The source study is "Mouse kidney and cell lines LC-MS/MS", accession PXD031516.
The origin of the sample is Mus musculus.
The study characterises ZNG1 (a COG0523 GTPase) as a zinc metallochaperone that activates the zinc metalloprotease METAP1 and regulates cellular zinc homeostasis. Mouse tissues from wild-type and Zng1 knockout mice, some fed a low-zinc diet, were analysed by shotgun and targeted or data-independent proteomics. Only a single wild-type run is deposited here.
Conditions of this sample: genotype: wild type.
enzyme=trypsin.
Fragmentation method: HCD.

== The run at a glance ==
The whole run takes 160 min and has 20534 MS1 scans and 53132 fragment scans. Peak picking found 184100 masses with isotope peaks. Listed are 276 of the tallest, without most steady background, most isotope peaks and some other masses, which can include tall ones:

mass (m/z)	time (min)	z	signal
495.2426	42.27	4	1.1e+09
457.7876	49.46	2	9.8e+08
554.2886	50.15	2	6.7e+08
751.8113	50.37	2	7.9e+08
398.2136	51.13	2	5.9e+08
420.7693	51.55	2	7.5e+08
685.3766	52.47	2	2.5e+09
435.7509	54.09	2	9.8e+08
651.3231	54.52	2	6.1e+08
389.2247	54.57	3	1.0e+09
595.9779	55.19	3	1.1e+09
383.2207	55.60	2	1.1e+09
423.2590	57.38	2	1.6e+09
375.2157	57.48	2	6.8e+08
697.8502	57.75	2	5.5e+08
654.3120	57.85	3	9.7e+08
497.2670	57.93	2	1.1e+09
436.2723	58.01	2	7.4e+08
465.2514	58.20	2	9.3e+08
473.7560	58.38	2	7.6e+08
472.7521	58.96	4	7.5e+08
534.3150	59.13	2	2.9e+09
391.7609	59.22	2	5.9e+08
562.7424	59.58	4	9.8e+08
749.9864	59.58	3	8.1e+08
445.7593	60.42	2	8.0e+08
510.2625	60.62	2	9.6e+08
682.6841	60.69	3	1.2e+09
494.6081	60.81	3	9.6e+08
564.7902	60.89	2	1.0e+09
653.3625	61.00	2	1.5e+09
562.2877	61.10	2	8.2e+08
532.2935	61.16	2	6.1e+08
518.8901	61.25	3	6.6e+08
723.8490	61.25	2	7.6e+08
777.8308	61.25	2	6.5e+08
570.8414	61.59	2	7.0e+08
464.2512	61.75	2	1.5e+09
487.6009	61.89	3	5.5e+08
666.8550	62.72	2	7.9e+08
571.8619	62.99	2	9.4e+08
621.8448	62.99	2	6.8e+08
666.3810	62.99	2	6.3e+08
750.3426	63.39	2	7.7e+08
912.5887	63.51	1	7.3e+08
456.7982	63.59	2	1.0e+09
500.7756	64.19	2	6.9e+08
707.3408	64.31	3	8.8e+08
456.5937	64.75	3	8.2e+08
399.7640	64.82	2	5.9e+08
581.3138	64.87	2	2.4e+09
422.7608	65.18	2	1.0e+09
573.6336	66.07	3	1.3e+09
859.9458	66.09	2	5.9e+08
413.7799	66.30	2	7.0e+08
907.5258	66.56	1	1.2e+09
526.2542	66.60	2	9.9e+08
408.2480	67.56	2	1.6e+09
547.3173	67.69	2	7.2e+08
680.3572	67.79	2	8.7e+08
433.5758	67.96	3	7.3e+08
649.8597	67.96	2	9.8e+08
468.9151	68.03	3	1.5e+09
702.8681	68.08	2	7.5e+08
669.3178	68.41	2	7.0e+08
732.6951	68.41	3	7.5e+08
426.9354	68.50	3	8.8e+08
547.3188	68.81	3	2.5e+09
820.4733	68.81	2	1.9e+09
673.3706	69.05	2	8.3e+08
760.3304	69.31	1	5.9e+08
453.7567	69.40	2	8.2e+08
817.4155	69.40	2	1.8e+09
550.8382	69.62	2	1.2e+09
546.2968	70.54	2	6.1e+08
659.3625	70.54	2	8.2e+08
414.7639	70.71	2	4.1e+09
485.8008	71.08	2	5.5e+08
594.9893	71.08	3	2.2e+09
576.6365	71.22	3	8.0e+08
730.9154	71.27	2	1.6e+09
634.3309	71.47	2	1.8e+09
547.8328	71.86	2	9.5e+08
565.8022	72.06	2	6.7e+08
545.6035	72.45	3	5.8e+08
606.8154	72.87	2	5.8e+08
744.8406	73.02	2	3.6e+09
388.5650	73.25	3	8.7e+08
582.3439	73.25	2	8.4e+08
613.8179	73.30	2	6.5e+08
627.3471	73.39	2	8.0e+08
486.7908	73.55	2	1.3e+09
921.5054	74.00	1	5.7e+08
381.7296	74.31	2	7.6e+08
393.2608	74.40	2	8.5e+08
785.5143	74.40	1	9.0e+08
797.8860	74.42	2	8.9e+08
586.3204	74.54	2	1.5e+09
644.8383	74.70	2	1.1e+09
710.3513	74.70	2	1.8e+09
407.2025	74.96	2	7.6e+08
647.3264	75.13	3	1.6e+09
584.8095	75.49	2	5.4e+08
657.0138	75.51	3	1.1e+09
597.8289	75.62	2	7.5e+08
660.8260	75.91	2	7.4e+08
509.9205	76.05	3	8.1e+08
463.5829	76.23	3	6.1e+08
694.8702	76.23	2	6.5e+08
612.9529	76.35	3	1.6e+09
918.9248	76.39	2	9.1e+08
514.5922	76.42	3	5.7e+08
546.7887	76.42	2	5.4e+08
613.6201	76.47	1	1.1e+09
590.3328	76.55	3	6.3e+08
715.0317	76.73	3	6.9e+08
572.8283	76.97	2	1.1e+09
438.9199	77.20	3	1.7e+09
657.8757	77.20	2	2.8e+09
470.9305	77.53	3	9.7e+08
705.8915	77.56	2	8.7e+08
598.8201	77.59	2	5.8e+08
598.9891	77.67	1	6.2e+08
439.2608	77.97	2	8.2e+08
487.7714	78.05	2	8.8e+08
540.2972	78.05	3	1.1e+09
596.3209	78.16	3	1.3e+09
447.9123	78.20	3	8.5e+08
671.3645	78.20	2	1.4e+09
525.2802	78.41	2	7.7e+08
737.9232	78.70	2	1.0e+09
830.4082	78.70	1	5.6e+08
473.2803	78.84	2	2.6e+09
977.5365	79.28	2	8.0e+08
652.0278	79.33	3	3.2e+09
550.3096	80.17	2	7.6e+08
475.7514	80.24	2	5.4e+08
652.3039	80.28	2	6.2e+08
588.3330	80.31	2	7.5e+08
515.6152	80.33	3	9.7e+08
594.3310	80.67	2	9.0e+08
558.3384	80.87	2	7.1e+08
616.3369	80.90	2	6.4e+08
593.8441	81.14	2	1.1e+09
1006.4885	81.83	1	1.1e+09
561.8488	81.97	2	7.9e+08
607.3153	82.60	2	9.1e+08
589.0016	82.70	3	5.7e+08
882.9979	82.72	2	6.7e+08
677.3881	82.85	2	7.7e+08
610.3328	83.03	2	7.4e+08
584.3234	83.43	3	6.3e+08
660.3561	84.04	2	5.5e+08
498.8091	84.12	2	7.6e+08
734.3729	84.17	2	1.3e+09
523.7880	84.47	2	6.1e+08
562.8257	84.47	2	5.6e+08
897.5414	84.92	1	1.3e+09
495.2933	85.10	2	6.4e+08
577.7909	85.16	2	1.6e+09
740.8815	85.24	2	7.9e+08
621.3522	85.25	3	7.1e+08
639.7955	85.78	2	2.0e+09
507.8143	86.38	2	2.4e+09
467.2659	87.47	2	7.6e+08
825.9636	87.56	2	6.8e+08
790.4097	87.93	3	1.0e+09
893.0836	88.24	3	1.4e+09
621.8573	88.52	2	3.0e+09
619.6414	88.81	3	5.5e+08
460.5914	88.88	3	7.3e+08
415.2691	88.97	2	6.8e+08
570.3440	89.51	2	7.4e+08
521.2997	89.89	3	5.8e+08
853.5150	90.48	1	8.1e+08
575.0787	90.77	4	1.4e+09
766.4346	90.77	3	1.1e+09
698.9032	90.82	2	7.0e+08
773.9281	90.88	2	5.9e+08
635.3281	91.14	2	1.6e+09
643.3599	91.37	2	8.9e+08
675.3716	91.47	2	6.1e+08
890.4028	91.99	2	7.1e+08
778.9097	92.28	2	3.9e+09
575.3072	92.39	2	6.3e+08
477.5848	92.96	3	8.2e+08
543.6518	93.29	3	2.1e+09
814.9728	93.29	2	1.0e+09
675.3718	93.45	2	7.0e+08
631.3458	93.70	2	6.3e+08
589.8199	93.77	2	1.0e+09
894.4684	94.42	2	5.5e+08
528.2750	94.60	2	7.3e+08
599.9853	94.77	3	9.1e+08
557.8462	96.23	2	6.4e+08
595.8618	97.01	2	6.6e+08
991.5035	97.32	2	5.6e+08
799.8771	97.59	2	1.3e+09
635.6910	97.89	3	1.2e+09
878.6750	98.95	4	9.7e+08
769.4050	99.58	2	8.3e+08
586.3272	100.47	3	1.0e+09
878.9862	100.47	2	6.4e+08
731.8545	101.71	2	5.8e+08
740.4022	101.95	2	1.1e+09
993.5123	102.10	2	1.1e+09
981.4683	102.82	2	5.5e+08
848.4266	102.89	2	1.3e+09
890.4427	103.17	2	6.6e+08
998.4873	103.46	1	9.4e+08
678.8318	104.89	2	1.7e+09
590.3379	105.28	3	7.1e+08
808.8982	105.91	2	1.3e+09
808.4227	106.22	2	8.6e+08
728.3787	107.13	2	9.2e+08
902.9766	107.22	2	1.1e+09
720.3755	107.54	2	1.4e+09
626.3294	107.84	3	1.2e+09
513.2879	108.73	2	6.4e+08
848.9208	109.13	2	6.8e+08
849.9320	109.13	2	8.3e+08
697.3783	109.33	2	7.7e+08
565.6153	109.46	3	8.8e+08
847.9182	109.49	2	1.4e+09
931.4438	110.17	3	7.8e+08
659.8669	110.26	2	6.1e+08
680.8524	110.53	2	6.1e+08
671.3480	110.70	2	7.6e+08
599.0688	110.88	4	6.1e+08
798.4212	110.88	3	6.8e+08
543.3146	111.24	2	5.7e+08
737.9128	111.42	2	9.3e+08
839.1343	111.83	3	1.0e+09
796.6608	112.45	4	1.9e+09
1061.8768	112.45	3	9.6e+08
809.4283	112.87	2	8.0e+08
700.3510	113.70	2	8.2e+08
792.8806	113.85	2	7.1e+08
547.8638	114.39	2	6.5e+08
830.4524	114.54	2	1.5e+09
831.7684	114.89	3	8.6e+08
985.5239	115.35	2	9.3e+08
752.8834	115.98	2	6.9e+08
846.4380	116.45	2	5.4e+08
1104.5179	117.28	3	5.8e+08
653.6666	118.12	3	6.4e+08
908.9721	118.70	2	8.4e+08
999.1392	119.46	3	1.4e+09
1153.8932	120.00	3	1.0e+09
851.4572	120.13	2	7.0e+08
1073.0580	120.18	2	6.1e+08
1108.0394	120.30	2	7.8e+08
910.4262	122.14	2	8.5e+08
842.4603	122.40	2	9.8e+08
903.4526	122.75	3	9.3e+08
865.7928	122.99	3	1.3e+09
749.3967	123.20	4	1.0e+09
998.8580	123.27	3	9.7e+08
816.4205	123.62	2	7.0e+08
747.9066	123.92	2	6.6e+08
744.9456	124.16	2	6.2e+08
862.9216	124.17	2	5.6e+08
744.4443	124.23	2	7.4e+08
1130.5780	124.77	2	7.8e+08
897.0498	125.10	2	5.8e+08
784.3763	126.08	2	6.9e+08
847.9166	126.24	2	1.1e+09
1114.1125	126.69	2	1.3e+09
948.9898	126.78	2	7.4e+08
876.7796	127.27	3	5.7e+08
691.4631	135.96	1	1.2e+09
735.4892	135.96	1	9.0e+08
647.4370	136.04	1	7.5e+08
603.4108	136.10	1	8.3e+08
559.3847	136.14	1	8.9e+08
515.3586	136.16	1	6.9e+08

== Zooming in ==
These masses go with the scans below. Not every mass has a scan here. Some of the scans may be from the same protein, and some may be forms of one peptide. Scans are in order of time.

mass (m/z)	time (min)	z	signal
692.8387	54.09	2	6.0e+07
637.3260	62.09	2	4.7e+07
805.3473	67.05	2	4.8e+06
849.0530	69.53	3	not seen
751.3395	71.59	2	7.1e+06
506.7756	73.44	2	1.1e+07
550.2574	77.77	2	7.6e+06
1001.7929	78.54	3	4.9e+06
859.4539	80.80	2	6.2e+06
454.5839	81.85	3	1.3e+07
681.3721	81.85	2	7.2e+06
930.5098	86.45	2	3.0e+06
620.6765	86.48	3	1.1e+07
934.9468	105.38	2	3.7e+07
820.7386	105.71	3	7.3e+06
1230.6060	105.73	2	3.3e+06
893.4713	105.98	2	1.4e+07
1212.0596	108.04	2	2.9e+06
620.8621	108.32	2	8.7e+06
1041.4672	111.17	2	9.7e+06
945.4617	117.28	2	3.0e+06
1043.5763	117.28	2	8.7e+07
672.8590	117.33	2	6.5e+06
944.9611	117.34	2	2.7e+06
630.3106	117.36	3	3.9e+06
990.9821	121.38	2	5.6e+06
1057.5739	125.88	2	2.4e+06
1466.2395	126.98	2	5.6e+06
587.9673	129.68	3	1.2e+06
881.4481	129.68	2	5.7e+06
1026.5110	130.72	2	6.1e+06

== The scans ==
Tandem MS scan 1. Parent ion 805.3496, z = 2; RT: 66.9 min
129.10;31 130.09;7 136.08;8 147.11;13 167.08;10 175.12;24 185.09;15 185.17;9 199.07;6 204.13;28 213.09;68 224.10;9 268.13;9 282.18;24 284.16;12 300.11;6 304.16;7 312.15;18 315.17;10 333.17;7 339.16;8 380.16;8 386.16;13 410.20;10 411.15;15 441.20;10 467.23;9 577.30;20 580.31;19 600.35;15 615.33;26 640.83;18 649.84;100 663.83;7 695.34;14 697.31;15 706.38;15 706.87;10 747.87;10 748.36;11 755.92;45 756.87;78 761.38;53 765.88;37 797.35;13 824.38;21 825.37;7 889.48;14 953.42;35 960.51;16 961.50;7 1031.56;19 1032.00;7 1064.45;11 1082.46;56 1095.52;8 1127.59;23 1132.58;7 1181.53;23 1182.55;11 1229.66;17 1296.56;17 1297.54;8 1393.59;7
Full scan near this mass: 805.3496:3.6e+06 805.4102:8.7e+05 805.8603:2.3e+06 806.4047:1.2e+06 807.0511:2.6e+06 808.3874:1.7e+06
Candidate peptides:
1. ESPDVEEEDLYER [99%]
Annotation: 175.12 [y(1)], 304.16 [y(2)], 467.23 [y(3)], 580.31 [y(4)], 695.34 [y(5)], 824.38 [y(6)], 953.42 [y(7)], 1082.46 [y(8)], 1181.53 [y(9)], 1296.56 [y(10)], 697.31 [y(11)++], 1064.45 [y(8)-H2O], 199.07 [b(2)-H2O], 411.15 [b(4)-H2O], 312.15 [internal PDV], 441.20 [internal PDVE], 136.08 [Y immonium]

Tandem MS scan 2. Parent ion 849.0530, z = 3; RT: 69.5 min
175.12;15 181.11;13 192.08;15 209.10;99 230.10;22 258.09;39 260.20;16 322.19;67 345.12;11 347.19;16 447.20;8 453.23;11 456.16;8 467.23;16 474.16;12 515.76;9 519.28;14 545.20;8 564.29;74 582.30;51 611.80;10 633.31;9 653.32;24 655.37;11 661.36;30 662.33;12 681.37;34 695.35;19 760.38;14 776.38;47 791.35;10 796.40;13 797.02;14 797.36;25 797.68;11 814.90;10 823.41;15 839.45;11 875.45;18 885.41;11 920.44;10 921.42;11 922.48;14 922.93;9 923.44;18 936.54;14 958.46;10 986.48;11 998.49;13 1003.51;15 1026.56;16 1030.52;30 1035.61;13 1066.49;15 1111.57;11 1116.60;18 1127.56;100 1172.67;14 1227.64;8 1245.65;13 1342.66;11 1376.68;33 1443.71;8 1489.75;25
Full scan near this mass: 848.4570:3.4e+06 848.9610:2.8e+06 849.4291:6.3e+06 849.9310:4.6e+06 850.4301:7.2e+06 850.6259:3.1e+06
Candidate peptides:
1. GVPC[Carbamidomethyl]SEASEGQTSQPPHDVPYFR [99%]
Annotation: 175.12 [y(1)], 322.19 [y(2)], 582.30 [y(4)], 681.37 [y(5)], 796.40 [y(6)], 467.23 [y(7)++], 1030.52 [y(8)], 515.76 [y(8)++], 1127.56 [y(9)], 564.29 [y(9)++], 1342.66 [y(11)], 1443.71 [y(12)], 814.90 [y(14)++], 922.93 [y(16)++], 958.46 [y(17)++], 1066.49 [y(19)++], 797.02 [y(21)+++], 345.12 [internal PC[Carbamidomethyl]S], 447.20 [internal PPHD], 474.16 [internal PC[Carbamidomethyl]SE], 545.20 [internal PC[Carbamidomethyl]SEA], 797.36 [y(21)+++ isotope], 923.44 [y(16)++ isotope]

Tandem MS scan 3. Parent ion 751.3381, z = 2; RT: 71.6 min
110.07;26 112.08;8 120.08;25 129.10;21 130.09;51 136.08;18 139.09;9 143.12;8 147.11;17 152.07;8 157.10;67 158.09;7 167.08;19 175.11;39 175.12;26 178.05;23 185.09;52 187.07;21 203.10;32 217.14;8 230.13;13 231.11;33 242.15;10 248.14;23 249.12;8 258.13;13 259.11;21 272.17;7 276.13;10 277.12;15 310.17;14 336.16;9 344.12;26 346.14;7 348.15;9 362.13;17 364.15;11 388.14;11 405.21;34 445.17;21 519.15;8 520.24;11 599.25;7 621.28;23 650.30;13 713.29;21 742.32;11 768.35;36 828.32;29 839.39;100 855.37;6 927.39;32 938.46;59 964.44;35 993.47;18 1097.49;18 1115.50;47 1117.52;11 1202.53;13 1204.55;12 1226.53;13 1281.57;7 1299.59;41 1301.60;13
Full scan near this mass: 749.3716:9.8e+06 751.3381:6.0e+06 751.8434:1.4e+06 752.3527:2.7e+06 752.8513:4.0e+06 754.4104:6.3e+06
Candidate peptides:
1. QFEGLVDNC[Carbamidomethyl]EYK [99%]
Annotation: 147.11 [y(1)], 310.17 [y(2)], 599.25 [y(4)], 713.29 [y(5)], 828.32 [y(6)], 927.39 [y(7)], 1097.49 [y(9)], 1226.53 [y(10)], 276.13 [b(2)], 129.10 [y(1)-H2O], 130.09 [y(1)-NH3], 258.13 [b(2)-H2O], 259.11 [b(2)-NH3], 445.17 [b(4)-NH3], 248.14 [a(2)], 519.15 [internal DNC[Carbamidomethyl]E], 120.08 [F immonium], 136.08 [Y immonium]

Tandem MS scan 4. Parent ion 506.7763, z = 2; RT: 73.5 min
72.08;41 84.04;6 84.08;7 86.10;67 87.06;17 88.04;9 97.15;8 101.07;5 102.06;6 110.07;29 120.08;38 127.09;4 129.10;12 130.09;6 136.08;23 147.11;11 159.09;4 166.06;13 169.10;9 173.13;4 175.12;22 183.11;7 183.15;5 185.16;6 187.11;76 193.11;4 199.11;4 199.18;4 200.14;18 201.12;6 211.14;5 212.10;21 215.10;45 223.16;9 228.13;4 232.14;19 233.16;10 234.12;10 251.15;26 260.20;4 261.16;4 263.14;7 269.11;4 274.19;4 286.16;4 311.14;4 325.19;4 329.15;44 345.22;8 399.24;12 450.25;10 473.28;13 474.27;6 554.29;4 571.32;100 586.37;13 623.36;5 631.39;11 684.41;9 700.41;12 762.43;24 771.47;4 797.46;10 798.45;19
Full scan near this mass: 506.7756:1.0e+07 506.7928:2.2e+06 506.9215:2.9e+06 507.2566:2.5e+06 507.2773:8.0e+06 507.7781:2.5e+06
Candidate peptides:
1. DVNIPLEGR [99%]
Annotation: 175.12 [y(1)], 232.14 [y(2)], 474.27 [y(4)], 571.32 [y(5)], 286.16 [y(5)++], 684.41 [y(6)], 798.45 [y(7)], 215.10 [b(2)], 329.15 [b(3)], 554.29 [y(5)-NH3], 311.14 [b(3)-H2O], 88.04 [a(1)], 187.11 [a(2)], 183.15 [internal IP-CO], 200.14 [internal NI-CO], 211.14 [internal IP], 228.13 [internal NI], 325.19 [internal NIP], 72.08 [V immonium], 84.04 [E-H2O immonium], 86.10 [L/I immonium], 87.06 [N immonium], 102.06 [E immonium]

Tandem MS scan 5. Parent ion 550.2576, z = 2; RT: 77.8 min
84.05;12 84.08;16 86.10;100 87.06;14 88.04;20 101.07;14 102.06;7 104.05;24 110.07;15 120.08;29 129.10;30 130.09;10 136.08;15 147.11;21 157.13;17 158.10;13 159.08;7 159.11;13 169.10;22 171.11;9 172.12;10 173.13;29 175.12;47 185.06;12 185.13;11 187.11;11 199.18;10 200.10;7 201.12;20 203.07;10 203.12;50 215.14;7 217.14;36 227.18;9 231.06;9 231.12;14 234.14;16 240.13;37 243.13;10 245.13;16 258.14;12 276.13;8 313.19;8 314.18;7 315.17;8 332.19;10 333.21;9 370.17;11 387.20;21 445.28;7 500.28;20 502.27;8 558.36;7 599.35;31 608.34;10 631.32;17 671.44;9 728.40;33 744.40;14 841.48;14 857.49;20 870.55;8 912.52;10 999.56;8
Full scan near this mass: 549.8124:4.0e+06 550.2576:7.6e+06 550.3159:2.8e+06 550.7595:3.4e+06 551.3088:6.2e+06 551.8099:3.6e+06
Candidate peptides:
1. DDNFFQVSK [90%]
Annotation: 147.11 [y(1)], 234.14 [y(2)], 333.21 [y(3)], 608.34 [y(5)], 231.06 [b(2)], 129.10 [y(1)-H2O], 130.09 [y(1)-NH3], 88.04 [a(1)], 203.07 [a(2)], 84.05 [Q-NH3 immonium], 84.08 [K-NH3 immonium], 87.06 [N immonium], 101.07 [Q immonium], 120.08 [F immonium]

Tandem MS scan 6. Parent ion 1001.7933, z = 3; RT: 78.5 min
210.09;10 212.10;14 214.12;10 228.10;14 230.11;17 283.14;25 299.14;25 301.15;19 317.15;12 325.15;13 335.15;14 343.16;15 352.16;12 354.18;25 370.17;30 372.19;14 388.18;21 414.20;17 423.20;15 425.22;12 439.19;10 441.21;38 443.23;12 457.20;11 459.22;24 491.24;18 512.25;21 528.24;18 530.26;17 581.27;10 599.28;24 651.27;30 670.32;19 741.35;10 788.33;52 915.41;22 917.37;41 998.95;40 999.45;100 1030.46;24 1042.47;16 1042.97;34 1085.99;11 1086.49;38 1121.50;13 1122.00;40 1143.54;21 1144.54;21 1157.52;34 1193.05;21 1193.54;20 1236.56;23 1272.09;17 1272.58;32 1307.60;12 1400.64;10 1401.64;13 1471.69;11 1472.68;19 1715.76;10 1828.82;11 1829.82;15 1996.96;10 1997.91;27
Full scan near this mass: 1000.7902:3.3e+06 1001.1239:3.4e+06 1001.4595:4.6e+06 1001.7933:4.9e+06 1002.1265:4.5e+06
Candidate peptides: unassigned

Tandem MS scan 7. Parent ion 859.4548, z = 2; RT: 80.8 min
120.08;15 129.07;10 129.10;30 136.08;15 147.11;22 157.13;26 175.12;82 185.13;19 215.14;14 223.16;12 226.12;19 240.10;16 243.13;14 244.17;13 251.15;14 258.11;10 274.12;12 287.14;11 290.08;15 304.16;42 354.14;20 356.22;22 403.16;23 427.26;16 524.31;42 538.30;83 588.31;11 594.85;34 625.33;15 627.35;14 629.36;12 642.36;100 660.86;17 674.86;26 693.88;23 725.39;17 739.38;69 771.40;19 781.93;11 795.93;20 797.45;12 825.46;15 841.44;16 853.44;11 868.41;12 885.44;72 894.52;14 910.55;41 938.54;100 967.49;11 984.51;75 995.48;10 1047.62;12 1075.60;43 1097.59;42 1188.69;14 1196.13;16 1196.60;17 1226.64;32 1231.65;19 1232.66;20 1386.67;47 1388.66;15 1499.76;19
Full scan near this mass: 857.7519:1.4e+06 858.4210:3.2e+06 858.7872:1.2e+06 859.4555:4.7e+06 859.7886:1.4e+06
Candidate peptides: no reliable match

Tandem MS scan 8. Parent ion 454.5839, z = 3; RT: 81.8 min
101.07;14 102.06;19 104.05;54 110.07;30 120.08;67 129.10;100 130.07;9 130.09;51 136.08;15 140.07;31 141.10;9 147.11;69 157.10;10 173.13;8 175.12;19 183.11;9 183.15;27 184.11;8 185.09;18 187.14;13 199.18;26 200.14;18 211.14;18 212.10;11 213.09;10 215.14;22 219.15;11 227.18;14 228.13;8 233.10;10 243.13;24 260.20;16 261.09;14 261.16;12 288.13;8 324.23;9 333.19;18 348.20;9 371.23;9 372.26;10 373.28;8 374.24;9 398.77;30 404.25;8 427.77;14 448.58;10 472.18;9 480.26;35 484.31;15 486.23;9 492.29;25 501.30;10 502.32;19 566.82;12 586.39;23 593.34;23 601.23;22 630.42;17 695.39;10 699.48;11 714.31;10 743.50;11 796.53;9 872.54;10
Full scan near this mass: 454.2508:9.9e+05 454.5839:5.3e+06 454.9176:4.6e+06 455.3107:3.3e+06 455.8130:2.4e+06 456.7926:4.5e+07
Candidate peptides:
1. QTMEELKELLK [99%]
Annotation: 147.11 [y(1)], 260.20 [y(2)], 373.28 [y(3)], 187.14 [y(3)++], 502.32 [y(4)], 630.42 [y(5)], 743.50 [y(6)], 872.54 [y(7)], 501.30 [y(8)++], 566.82 [y(9)++], 129.10 [y(1)-H2O], 130.09 [y(1)-NH3], 484.31 [y(4)-H2O], 427.77 [y(7)-H2O++], 492.29 [y(8)-H2O++], 212.10 [b(2)-H2O], 213.09 [b(2)-NH3], 472.18 [b(4)-H2O], 601.23 [b(5)-H2O], 714.31 [b(6)-H2O], 486.23 [b(8)-H2O++], 101.07 [a(1)], 448.58 [parent-H2O+++], 371.23 [internal ELK], 102.06 [E immonium], 104.05 [M immonium]

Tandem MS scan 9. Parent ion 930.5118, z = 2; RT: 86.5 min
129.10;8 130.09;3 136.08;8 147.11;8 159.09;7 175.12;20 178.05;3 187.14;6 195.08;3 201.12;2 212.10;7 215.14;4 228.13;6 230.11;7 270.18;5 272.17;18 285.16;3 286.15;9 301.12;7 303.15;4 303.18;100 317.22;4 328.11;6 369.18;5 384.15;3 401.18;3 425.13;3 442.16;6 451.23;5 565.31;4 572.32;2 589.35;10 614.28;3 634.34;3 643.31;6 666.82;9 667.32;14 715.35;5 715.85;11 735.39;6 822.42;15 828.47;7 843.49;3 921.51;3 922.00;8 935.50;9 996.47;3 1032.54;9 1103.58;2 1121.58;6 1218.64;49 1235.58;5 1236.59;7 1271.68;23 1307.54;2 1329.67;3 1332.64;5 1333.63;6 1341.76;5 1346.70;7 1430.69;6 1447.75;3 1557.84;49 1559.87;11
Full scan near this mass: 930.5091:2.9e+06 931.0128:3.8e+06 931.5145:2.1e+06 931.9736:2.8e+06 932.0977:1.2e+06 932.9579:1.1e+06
Candidate peptides:
1. VGLYRPAAPGFLVTDQR [99%]
Annotation: 175.12 [y(1)], 303.18 [y(2)], 935.50 [y(8)], 1032.54 [y(9)], 1103.58 [y(10)], 1271.68 [y(12)], 270.18 [b(3)], 589.35 [b(5)], 828.47 [b(8)], 565.31 [b(11)++], 1341.76 [b(13)], 1557.84 [b(15)], 286.15 [y(2)-NH3], 401.18 [y(3)-NH3], 572.32 [b(5)-NH3], 129.10 [a(2)], 921.51 [parent-H2O++], 922.00 [parent-NH3++], 201.12 [internal VT], 136.08 [Y immonium]

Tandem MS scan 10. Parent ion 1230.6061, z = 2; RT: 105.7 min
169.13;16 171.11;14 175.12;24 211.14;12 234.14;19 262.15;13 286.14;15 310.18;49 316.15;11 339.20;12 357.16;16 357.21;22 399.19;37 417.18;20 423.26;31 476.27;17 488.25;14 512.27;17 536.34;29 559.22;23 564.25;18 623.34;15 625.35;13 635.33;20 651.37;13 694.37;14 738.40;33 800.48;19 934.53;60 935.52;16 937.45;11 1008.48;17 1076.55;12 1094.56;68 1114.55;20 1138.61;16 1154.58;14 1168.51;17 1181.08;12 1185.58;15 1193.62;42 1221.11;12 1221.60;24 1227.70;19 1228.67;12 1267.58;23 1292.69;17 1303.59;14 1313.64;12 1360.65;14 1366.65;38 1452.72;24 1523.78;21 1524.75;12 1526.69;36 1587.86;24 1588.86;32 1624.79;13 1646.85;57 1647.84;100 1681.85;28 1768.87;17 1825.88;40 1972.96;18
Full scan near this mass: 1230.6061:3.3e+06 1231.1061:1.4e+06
Candidate peptides:
1. VKEMFGSGTAC[Carbamidomethyl]VVC[Carbamidomethyl]PVSDILYK [99%]
Annotation: 310.18 [y(2)], 423.26 [y(3)], 536.34 [y(4)], 651.37 [y(5)], 738.40 [y(6)], 934.53 [y(8)], 1094.56 [y(9)], 1193.62 [y(10)], 1292.69 [y(11)], 1452.72 [y(12)], 1523.78 [y(13)], 1624.79 [y(14)], 1681.85 [y(15)], 1768.87 [y(16)], 1825.88 [y(17)], 1972.96 [y(18)], 1181.08 [y(21)++], 357.21 [b(3)], 488.25 [b(4)], 635.33 [b(5)], 937.45 [b(9)], 1008.48 [b(10)], 1168.51 [b(11)], 1267.58 [b(12)], 1366.65 [b(13)], 1526.69 [b(14)], 1076.55 [y(9)-H2O], 211.14 [b(2)-NH3], 339.20 [b(3)-H2O], 1221.60 [parent-H2O++], 316.15 [internal SDI], 357.16 [internal VC[Carbamidomethyl]P], 399.19 [internal PVSD], 512.27 [internal PVSDI]

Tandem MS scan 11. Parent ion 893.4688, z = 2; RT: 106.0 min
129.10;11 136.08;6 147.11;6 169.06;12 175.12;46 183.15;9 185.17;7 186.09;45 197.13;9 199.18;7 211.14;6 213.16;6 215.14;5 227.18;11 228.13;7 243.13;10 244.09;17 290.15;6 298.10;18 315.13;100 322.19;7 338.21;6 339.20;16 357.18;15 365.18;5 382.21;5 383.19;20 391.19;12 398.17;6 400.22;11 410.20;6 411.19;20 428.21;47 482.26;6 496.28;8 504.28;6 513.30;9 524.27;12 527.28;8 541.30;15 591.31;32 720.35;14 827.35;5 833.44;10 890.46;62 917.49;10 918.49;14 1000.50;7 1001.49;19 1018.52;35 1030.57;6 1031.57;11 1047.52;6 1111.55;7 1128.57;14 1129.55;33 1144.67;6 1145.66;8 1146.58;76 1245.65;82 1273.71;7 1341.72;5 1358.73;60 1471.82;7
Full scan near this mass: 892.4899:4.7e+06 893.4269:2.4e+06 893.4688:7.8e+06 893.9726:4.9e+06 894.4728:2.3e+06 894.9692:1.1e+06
Candidate peptides:
1. ANEILVQQGLESLTDR [99%]
Annotation: 175.12 [y(1)], 290.15 [y(2)], 391.19 [y(3)], 504.28 [y(4)], 591.31 [y(5)], 720.35 [y(6)], 833.44 [y(7)], 890.46 [y(8)], 1018.52 [y(9)], 1146.58 [y(10)], 1245.65 [y(11)], 1358.73 [y(12)], 1471.82 [y(13)], 186.09 [b(2)], 315.13 [b(3)], 428.21 [b(4)], 541.30 [b(5)], 1000.50 [y(9)-H2O], 1001.49 [y(9)-NH3], 1128.57 [y(10)-H2O], 1129.55 [y(10)-NH3], 169.06 [b(2)-NH3], 298.10 [b(3)-NH3], 410.20 [b(4)-H2O], 411.19 [b(4)-NH3], 524.27 [b(5)-NH3], 400.22 [a(4)], 513.30 [a(5)], 185.17 [internal LV-CO], 197.13 [internal LT-H2O], 199.18 [internal IL-CO], 213.16 [internal LV], 215.14 [internal LT], 227.18 [internal IL], 228.13 [internal VQ], 243.13 [internal EI], 244.09 [internal NE], 357.18 [internal NEI]

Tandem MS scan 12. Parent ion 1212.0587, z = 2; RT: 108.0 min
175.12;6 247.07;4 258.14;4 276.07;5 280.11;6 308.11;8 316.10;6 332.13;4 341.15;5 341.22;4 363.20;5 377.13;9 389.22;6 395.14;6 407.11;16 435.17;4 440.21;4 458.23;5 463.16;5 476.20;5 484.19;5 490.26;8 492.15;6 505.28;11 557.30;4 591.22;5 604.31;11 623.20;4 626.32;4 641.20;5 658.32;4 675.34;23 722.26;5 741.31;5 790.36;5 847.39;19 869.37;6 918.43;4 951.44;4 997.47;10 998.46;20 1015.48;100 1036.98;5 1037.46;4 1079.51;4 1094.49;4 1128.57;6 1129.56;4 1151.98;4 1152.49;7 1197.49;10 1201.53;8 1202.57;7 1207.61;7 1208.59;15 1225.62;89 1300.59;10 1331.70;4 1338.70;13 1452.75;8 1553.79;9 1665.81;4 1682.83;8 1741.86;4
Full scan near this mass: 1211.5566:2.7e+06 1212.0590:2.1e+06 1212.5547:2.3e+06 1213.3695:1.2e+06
Candidate peptides:
1. MDC[Carbamidomethyl]FSVETNLPLPAGDANTNQK at M+1 [99%]
Annotation: 389.22 [y(3)], 490.26 [y(4)], 604.31 [y(5)], 675.34 [y(6)], 847.39 [y(8)], 918.43 [y(9)], 1015.48 [y(10)], 1128.57 [y(11)], 1225.62 [y(12)], 1338.70 [y(13)], 1452.75 [y(14)], 1553.79 [y(15)], 1682.83 [y(16)], 247.07 [b(2)], 407.11 [b(3)], 641.20 [b(5)], 1197.49 [b(10)], 258.14 [y(2)-NH3], 658.32 [y(6)-NH3], 997.47 [y(10)-H2O], 998.46 [y(10)-NH3], 1207.61 [y(12)-H2O], 1208.59 [y(12)-NH3], 1665.81 [y(16)-NH3], 1079.51 [y(20)-H2O++], 623.20 [b(5)-H2O], 722.26 [b(6)-H2O], 276.07 [internal DC[Carbamidomethyl]], 280.11 [internal C[Carbamidomethyl]F-CO], 308.11 [internal C[Carbamidomethyl]F], 341.15 [internal PAGD], 377.13 [internal C[Carbamidomethyl]FS-H2O], 395.14 [internal C[Carbamidomethyl]FS], 458.23 [internal ETNL]

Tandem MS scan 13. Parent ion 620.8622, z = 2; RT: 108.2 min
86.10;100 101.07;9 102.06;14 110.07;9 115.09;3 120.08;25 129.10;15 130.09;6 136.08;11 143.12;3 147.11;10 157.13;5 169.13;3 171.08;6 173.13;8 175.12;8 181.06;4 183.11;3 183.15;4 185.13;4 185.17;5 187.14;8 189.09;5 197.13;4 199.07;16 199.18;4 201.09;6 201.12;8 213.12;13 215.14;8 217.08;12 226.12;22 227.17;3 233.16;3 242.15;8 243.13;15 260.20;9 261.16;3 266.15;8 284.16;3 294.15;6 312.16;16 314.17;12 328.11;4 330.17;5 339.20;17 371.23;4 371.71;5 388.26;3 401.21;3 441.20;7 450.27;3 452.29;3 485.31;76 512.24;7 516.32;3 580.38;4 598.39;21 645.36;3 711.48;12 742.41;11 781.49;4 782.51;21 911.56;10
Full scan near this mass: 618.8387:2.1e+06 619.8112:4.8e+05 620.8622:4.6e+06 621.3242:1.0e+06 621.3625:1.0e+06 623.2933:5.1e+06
Candidate peptides:
1. ESLEAILPQLK [99%]
Annotation: 147.11 [y(1)], 260.20 [y(2)], 388.26 [y(3)], 485.31 [y(4)], 598.39 [y(5)], 711.48 [y(6)], 782.51 [y(7)], 911.56 [y(8)], 217.08 [b(2)], 330.17 [b(3)], 129.10 [y(1)-H2O], 130.09 [y(1)-NH3], 371.23 [y(3)-NH3], 199.07 [b(2)-H2O], 312.16 [b(3)-H2O], 441.20 [b(4)-H2O], 512.24 [b(5)-H2O], 102.06 [a(1)], 189.09 [a(2)], 157.13 [internal AI-CO], 173.13 [internal SL-CO], 183.11 [internal SL-H2O], 185.13 [internal AI], 199.18 [internal IL-CO], 201.09 [internal EA], 201.12 [internal SL], 215.14 [internal LE-CO], 226.12 [internal PQ], 227.17 [internal IL], 242.15 [internal QL], 243.13 [internal LE], 314.17 [internal LEA], 339.20 [internal LPQ], 401.21 [internal SLEA], 452.29 [internal ILPQ], 86.10 [L/I immonium], 101.07 [Q immonium]

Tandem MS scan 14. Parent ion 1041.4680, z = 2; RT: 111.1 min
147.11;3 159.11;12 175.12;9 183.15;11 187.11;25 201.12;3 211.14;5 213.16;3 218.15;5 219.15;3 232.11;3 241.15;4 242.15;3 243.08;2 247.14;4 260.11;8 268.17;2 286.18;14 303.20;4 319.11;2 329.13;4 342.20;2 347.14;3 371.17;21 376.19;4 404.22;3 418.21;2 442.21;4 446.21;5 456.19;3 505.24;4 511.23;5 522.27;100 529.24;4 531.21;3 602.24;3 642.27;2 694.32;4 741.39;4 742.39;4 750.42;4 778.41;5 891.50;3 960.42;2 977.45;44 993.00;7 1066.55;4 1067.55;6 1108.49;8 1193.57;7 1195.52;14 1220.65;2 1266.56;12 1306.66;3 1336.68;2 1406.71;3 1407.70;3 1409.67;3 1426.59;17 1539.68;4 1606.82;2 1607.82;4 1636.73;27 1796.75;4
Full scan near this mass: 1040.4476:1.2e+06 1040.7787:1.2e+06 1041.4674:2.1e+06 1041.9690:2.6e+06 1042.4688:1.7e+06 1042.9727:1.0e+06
Candidate peptides:
1. SVVC[Carbamidomethyl]PIC[Carbamidomethyl]ASMPWGDPSYR [99%]
Annotation: 175.12 [y(1)], 522.27 [y(4)], 694.32 [y(6)], 977.45 [y(8)], 1108.49 [y(9)], 1195.52 [y(10)], 1266.56 [y(11)], 1426.59 [y(12)], 1539.68 [y(13)], 1636.73 [y(14)], 1796.75 [y(15)], 187.11 [b(2)], 286.18 [b(3)], 446.21 [b(4)], 505.24 [y(4)-NH3], 960.42 [y(8)-NH3], 268.17 [b(3)-H2O], 159.11 [a(2)], 418.21 [a(4)], 183.15 [internal PI-CO], 211.14 [internal PI], 232.11 [internal VC[Carbamidomethyl]-CO], 260.11 [internal VC[Carbamidomethyl]], 319.11 [internal C[Carbamidomethyl]AS], 371.17 [internal C[Carbamidomethyl]PI], 442.21 [internal PIC[Carbamidomethyl]A], 456.19 [internal PWGD], 529.24 [internal PIC[Carbamidomethyl]AS], 531.21 [internal C[Carbamidomethyl]PIC[Carbamidomethyl]]

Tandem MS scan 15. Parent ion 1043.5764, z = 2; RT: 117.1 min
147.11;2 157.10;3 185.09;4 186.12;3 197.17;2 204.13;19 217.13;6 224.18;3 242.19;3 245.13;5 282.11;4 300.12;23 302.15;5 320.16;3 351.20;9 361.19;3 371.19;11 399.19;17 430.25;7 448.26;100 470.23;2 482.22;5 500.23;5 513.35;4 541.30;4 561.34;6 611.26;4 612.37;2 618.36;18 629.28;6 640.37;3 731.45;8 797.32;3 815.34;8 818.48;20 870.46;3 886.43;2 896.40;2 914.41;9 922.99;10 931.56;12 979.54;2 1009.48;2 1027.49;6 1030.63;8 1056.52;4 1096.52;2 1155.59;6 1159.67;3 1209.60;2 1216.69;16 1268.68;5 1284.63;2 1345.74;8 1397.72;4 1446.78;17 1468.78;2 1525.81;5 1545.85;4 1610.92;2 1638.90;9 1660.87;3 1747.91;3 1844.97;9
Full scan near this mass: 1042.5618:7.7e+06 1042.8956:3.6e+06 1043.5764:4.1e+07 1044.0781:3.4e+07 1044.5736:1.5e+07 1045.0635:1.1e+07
Candidate peptides:
1. KLPSDVTEGEVISLGLPFGK [99%]
Annotation: 147.11 [y(1)], 204.13 [y(2)], 351.20 [y(3)], 448.26 [y(4)], 561.34 [y(5)], 618.36 [y(6)], 731.45 [y(7)], 818.48 [y(8)], 931.56 [y(9)], 1030.63 [y(10)], 1159.67 [y(11)], 1216.69 [y(12)], 1345.74 [y(13)], 1446.78 [y(14)], 1545.85 [y(15)], 1660.87 [y(16)], 1747.91 [y(17)], 1844.97 [y(18)], 922.99 [y(18)++], 242.19 [b(2)], 541.30 [b(5)], 640.37 [b(6)], 870.46 [b(8)], 1056.52 [b(10)], 1155.59 [b(11)], 1268.68 [b(12)], 1468.78 [b(14)], 1525.81 [b(15)], 1638.90 [b(16)], 186.12 [y(2)-H2O], 430.25 [y(4)-H2O], 224.18 [b(2)-H2O], 612.37 [a(6)], 157.10 [internal PS-CO], 185.09 [internal PS], 217.13 [internal PF-CO], 245.13 [internal PF], 282.11 [internal PSD-H2O], 300.12 [internal PSD], 302.15 [internal PFG], 399.19 [internal PSDV], 500.23 [internal PSDVT], 629.28 [internal PSDVTE]

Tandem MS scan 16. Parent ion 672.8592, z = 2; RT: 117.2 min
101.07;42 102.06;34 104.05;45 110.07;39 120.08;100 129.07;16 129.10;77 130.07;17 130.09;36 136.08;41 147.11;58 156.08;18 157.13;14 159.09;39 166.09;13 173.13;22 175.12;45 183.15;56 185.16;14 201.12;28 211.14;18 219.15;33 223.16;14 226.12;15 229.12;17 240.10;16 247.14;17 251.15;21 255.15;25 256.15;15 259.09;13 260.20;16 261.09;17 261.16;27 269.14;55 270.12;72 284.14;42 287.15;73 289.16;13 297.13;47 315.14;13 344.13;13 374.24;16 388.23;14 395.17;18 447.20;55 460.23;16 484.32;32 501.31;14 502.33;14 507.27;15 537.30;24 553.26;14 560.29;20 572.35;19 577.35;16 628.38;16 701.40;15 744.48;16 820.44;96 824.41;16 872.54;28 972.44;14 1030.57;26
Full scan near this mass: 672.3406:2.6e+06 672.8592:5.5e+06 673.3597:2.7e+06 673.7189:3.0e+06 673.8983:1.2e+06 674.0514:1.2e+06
Candidate peptides:
1. QWPIPWYLNK [90%]
Annotation: 147.11 [y(1)], 261.16 [y(2)], 374.24 [y(3)], 537.30 [y(4)], 820.44 [y(6)], 1030.57 [y(8)], 315.14 [b(2)], 129.10 [y(1)-H2O], 130.09 [y(1)-NH3], 297.13 [b(2)-H2O], 395.17 [b(3)-NH3], 507.27 [b(4)-H2O], 101.07 [a(1)], 287.15 [a(2)], 447.20 [internal PWY], 560.29 [internal IPWY], 136.08 [Y immonium], 159.09 [W immonium]

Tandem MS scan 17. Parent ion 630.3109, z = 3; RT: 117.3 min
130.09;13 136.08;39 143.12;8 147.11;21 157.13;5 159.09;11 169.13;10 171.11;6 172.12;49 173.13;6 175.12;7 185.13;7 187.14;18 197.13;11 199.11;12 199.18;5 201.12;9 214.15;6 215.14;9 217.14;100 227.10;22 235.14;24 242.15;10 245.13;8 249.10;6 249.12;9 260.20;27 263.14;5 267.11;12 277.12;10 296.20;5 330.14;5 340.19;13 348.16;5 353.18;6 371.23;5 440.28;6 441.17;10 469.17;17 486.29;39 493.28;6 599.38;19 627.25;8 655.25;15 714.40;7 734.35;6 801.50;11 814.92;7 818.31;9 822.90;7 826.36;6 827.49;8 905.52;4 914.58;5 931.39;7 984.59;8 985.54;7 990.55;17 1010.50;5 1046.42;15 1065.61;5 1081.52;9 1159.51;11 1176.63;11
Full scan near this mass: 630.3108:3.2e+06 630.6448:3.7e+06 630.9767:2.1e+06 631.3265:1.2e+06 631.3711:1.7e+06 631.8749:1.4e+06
Candidate peptides:
1. MISDEHWYLDLPELK [99%]
Annotation: 147.11 [y(1)], 260.20 [y(2)], 486.29 [y(4)], 599.38 [y(5)], 714.40 [y(6)], 827.49 [y(7)], 990.55 [y(8)], 1176.63 [y(9)], 822.90 [y(13)++], 245.13 [b(2)], 130.09 [y(1)-NH3], 371.23 [y(3)-H2O], 217.14 [a(2)], 199.11 [internal PE-CO], 201.12 [internal IS], 227.10 [internal PE], 249.10 [internal EH-H2O], 267.11 [internal EH], 340.19 [internal LPE], 469.17 [internal SDEH], 136.08 [Y immonium], 159.09 [W immonium]

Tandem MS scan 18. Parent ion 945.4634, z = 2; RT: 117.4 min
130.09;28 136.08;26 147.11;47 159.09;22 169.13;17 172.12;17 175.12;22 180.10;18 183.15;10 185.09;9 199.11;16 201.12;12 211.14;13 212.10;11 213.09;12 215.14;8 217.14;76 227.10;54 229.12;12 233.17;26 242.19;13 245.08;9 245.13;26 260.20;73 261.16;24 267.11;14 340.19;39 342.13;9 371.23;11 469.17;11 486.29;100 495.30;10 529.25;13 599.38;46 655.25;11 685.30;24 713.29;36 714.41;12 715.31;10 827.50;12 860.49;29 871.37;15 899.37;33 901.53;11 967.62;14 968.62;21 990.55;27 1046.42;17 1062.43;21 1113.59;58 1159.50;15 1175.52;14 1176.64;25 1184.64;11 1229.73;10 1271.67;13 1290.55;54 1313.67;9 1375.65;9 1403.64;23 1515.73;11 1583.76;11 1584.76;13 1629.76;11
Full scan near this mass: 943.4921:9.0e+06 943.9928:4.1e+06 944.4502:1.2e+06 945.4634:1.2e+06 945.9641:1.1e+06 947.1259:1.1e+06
Candidate peptides:
1. MISDEHWYLDLPELK at M+1 [99%]
Annotation: 147.11 [y(1)], 260.20 [y(2)], 486.29 [y(4)], 599.38 [y(5)], 714.41 [y(6)], 827.50 [y(7)], 990.55 [y(8)], 1176.64 [y(9)], 1313.67 [y(10)], 245.13 [b(2)], 713.29 [b(6)], 899.37 [b(7)], 1062.43 [b(8)], 1175.52 [b(9)], 1290.55 [b(10)], 1403.64 [b(11)], 130.09 [y(1)-NH3], 242.19 [y(2)-H2O], 371.23 [y(3)-H2O], 217.14 [a(2)], 685.30 [a(6)], 871.37 [a(7)], 1375.65 [a(11)], 183.15 [internal LP-CO], 199.11 [internal PE-CO], 201.12 [internal IS], 211.14 [internal LP], 227.10 [internal PE], 229.12 [internal LD], 245.08 [internal DE], 267.11 [internal EH], 340.19 [internal LPE], 469.17 [internal SDEH], 136.08 [Y immonium], 159.09 [W immonium]

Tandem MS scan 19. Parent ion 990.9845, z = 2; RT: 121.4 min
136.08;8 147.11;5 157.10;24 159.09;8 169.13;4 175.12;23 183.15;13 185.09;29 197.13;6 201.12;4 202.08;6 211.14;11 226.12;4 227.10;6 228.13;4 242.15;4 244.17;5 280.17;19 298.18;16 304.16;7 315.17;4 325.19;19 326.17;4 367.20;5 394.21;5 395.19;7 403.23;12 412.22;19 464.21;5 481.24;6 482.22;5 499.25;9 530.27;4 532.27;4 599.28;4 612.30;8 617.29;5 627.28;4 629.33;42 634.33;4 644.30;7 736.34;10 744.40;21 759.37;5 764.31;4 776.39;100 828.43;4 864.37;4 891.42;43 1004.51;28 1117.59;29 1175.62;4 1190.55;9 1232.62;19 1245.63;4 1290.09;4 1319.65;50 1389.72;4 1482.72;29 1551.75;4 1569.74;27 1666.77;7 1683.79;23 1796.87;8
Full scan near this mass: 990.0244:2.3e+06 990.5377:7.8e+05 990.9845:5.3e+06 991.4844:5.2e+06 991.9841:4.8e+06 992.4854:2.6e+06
Candidate peptides:
1. SPLNSYSDLIDFPEVER [99%]
Annotation: 175.12 [y(1)], 304.16 [y(2)], 403.23 [y(3)], 532.27 [y(4)], 629.33 [y(5)], 776.39 [y(6)], 891.42 [y(7)], 1004.51 [y(8)], 1117.59 [y(9)], 1232.62 [y(10)], 1319.65 [y(11)], 1482.72 [y(12)], 1569.74 [y(13)], 1683.79 [y(14)], 1796.87 [y(15)], 185.09 [b(2)], 298.18 [b(3)], 412.22 [b(4)], 499.25 [b(5)], 864.37 [b(8)], 612.30 [y(5)-NH3], 759.37 [y(6)-NH3], 1666.77 [y(14)-NH3], 280.17 [b(3)-H2O], 394.21 [b(4)-H2O], 395.19 [b(4)-NH3], 481.24 [b(5)-H2O], 482.22 [b(5)-NH3], 644.30 [b(6)-H2O], 157.10 [a(2)], 183.15 [internal PL-CO], 202.08 [internal NS], 211.14 [internal PL], 227.10 [internal PE], 228.13 [internal LN], 315.17 [internal LNS], 325.19 [internal PLN], 136.08 [Y immonium]

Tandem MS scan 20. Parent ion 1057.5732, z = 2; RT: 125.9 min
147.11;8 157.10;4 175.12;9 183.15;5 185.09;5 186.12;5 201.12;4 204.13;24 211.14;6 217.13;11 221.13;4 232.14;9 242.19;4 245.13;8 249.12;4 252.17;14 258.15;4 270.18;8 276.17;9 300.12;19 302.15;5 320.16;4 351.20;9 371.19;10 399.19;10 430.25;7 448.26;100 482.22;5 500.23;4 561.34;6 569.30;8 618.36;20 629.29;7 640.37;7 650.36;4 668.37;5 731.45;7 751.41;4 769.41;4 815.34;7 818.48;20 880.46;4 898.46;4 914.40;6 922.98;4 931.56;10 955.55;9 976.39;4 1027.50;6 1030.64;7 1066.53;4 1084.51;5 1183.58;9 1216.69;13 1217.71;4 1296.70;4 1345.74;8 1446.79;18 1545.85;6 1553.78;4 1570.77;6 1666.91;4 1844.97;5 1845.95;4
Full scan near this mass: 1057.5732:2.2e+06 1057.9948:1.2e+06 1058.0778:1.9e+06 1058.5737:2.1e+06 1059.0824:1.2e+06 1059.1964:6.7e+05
Against scan 15, the neutral mass is about 27.99 Da heavier. Shared peaks include scan 15's y(9), y(10), y(12), y(13), y(14), y(15), y(18) and y(18)++. Moved by the same mass: scan 15's b(2) to 270.18, b(5) to 569.30, b(6) to 668.37, b(8) to 898.46, b(10) to 1084.51.
Candidate peptides:
1. [Formyl]-KLPSDVTEGEVISLGLPFGK [90%]
Annotation: 147.11 [y(1)], 204.13 [y(2)], 351.20 [y(3)], 448.26 [y(4)], 561.34 [y(5)], 618.36 [y(6)], 731.45 [y(7)], 818.48 [y(8)], 931.56 [y(9)], 1030.64 [y(10)], 1216.69 [y(12)], 1345.74 [y(13)], 1446.79 [y(14)], 1545.85 [y(15)], 1844.97 [y(18)], 922.98 [y(18)++], 157.10 [b(1)], 270.18 [b(2)], 569.30 [b(5)], 668.37 [b(6)], 769.41 [b(7)], 898.46 [b(8)], 1084.51 [b(10)], 1183.58 [b(11)], 1553.78 [b(15)], 1666.91 [b(16)], 186.12 [y(2)-H2O], 430.25 [y(4)-H2O], 252.17 [b(2)-H2O], 650.36 [b(6)-H2O], 1066.53 [b(10)-H2O], 242.19 [a(2)], 640.37 [a(6)], 183.15 [internal LP-CO], 185.09 [internal PS], 201.12 [internal VT], 211.14 [internal LP], 217.13 [internal PF-CO], 245.13 [internal PF], 258.15 [internal SLG], 300.12 [internal PSD], 302.15 [internal PFG], 399.19 [internal PSDV], 500.23 [internal PSDVT]

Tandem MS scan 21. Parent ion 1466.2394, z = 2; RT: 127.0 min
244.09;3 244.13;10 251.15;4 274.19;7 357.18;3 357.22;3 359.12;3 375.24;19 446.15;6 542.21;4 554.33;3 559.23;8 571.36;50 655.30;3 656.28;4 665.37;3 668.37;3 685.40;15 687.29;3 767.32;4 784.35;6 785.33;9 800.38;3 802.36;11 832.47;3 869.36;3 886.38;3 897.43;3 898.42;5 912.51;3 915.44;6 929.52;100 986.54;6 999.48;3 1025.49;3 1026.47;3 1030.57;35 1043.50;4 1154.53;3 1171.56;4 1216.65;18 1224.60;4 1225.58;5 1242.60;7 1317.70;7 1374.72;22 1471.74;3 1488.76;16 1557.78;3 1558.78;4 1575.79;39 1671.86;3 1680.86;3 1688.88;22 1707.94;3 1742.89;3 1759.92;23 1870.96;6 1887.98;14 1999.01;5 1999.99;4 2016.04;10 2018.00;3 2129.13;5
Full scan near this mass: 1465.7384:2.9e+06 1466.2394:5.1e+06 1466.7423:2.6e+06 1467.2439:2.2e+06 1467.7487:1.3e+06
Candidate peptides: no reliable match

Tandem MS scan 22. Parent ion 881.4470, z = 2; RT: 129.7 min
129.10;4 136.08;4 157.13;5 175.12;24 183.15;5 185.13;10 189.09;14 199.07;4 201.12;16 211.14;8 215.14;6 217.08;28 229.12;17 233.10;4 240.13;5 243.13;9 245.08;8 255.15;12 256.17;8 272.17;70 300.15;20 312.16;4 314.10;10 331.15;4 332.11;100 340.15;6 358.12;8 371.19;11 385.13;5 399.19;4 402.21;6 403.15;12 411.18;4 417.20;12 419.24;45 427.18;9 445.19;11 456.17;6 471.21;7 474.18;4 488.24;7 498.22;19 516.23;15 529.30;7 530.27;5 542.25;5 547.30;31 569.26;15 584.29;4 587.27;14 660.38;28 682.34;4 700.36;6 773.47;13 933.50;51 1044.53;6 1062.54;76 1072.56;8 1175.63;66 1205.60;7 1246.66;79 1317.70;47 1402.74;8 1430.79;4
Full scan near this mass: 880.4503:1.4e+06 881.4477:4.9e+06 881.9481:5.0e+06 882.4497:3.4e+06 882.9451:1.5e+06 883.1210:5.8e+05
Candidate peptides:
1. SEDLAALEC[Carbamidomethyl]LLQFPR [99%]
Annotation: 175.12 [y(1)], 272.17 [y(2)], 419.24 [y(3)], 547.30 [y(4)], 660.38 [y(5)], 773.47 [y(6)], 933.50 [y(7)], 1062.54 [y(8)], 1175.63 [y(9)], 1246.66 [y(10)], 1317.70 [y(11)], 1430.79 [y(12)], 217.08 [b(2)], 332.11 [b(3)], 445.19 [b(4)], 516.23 [b(5)], 587.27 [b(6)], 700.36 [b(7)], 255.15 [y(2)-NH3], 402.21 [y(3)-NH3], 530.27 [y(4)-NH3], 1044.53 [y(8)-H2O], 199.07 [b(2)-H2O], 314.10 [b(3)-H2O], 427.18 [b(4)-H2O], 498.22 [b(5)-H2O], 569.26 [b(6)-H2O], 682.34 [b(7)-H2O], 189.09 [a(2)], 417.20 [a(4)], 488.24 [a(5)], 157.13 [internal LA-CO], 185.13 [internal LA], 201.12 [internal DL-CO], 215.14 [internal LE-CO], 229.12 [internal DL], 243.13 [internal LE], 245.08 [internal ED], 256.17 [internal LAA], 300.15 [internal DLA], 371.19 [internal DLAA]

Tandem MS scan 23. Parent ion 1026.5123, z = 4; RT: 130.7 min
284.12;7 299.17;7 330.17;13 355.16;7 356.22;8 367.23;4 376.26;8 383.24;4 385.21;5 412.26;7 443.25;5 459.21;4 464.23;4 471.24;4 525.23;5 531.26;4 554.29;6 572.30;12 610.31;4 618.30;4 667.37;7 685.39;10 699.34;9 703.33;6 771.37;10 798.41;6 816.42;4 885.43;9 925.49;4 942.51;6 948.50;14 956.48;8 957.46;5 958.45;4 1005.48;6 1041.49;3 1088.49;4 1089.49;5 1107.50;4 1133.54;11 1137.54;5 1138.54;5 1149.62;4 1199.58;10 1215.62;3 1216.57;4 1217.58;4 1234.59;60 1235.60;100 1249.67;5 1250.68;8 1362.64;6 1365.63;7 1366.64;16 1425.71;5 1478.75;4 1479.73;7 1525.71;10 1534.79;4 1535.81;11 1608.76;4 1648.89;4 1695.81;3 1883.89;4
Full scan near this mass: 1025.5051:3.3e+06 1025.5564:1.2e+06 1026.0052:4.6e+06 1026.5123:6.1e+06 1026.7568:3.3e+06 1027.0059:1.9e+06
Candidate peptides:
1. QLGIPTANFPEQVVDNLPADVSTGIYYGWASVGSGDVHK at M+1 [80%]
Annotation: 383.24 [y(3)], 699.34 [y(7)], 798.41 [y(8)], 956.48 [y(10)], 1199.58 [y(12)], 1362.64 [y(13)], 1525.71 [y(14)], 1695.81 [y(16)], 1883.89 [y(18)], 1133.54 [y(22)++], 299.17 [b(3)], 412.26 [b(4)], 942.51 [b(9)]

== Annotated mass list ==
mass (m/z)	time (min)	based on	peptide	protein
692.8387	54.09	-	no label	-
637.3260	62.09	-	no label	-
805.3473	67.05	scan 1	ESPDVEEEDLYER	Ifit3
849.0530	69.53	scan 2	GVPC[Carbamidomethyl]SEASEGQTSQPPHDVPYFR	a variant or close relative of Dlgap5
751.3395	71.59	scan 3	QFEGLVDNC[Carbamidomethyl]EYK	Dlgap5
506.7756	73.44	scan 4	DVNIPLEGR	Dlgap5
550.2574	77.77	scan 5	DDNFFQVSK	Rfk
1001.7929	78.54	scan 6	no label	-
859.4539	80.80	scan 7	no label	-
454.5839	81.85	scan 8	QTMEELKELLK	Hgs
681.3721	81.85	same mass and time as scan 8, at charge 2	QTMEELKELLK	Hgs
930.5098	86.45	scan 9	VGLYRPAAPGFLVTDQR	Dlgap5
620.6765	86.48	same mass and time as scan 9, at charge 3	VGLYRPAAPGFLVTDQR	Dlgap5
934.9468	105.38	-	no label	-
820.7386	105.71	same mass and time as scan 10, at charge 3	VKEMFGSGTAC[Carbamidomethyl]VVC[Carbamidomethyl]PVSDILYK	Bcat1
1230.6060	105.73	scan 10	VKEMFGSGTAC[Carbamidomethyl]VVC[Carbamidomethyl]PVSDILYK	Bcat1
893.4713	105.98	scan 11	ANEILVQQGLESLTDR	Dlgap5
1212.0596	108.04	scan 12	MDC[Carbamidomethyl]FSVETNLPLPAGDANTNQK at M+1	Dlgap5
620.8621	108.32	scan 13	ESLEAILPQLK	Ifit3
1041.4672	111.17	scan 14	SVVC[Carbamidomethyl]PIC[Carbamidomethyl]ASMPWGDPSYR	Rnf114
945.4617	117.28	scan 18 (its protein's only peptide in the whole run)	MISDEHWYLDLPELK at M+1	Mphosph6 (rests on one peptide)
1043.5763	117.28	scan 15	KLPSDVTEGEVISLGLPFGK	Ptbp1
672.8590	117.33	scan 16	QWPIPWYLNK	-
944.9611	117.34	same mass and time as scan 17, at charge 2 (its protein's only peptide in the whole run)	MISDEHWYLDLPELK	Mphosph6 (rests on one peptide)
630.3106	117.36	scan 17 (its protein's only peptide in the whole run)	MISDEHWYLDLPELK	Mphosph6 (rests on one peptide)
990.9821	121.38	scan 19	SPLNSYSDLIDFPEVER	Ifit3
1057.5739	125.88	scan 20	[Formyl]-KLPSDVTEGEVISLGLPFGK	Ptbp1
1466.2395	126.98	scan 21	no label	-
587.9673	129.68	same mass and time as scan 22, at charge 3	SEDLAALEC[Carbamidomethyl]LLQFPR	Ifit3
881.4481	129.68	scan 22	SEDLAALEC[Carbamidomethyl]LLQFPR	Ifit3
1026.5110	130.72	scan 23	QLGIPTANFPEQVVDNLPADVSTGIYYGWASVGSGDVHK at M+1 (uncertain)	Rfk, if the peptide is right

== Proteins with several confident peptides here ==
- Scans 1, 13, 19 and 22: 4 peptides of Interferon-induced protein with tetratricopeptide repeats 3 (Ifit3, Q64345). These scans cover residues 7-17, 327-343, 352-364 and 375-389 of its 403 residues.
- Scans 2, 3, 4, 9, 11 and 12: 6 peptides of Disks large-associated protein 5 (Dlgap5, Q8K4R9) or of its close relatives.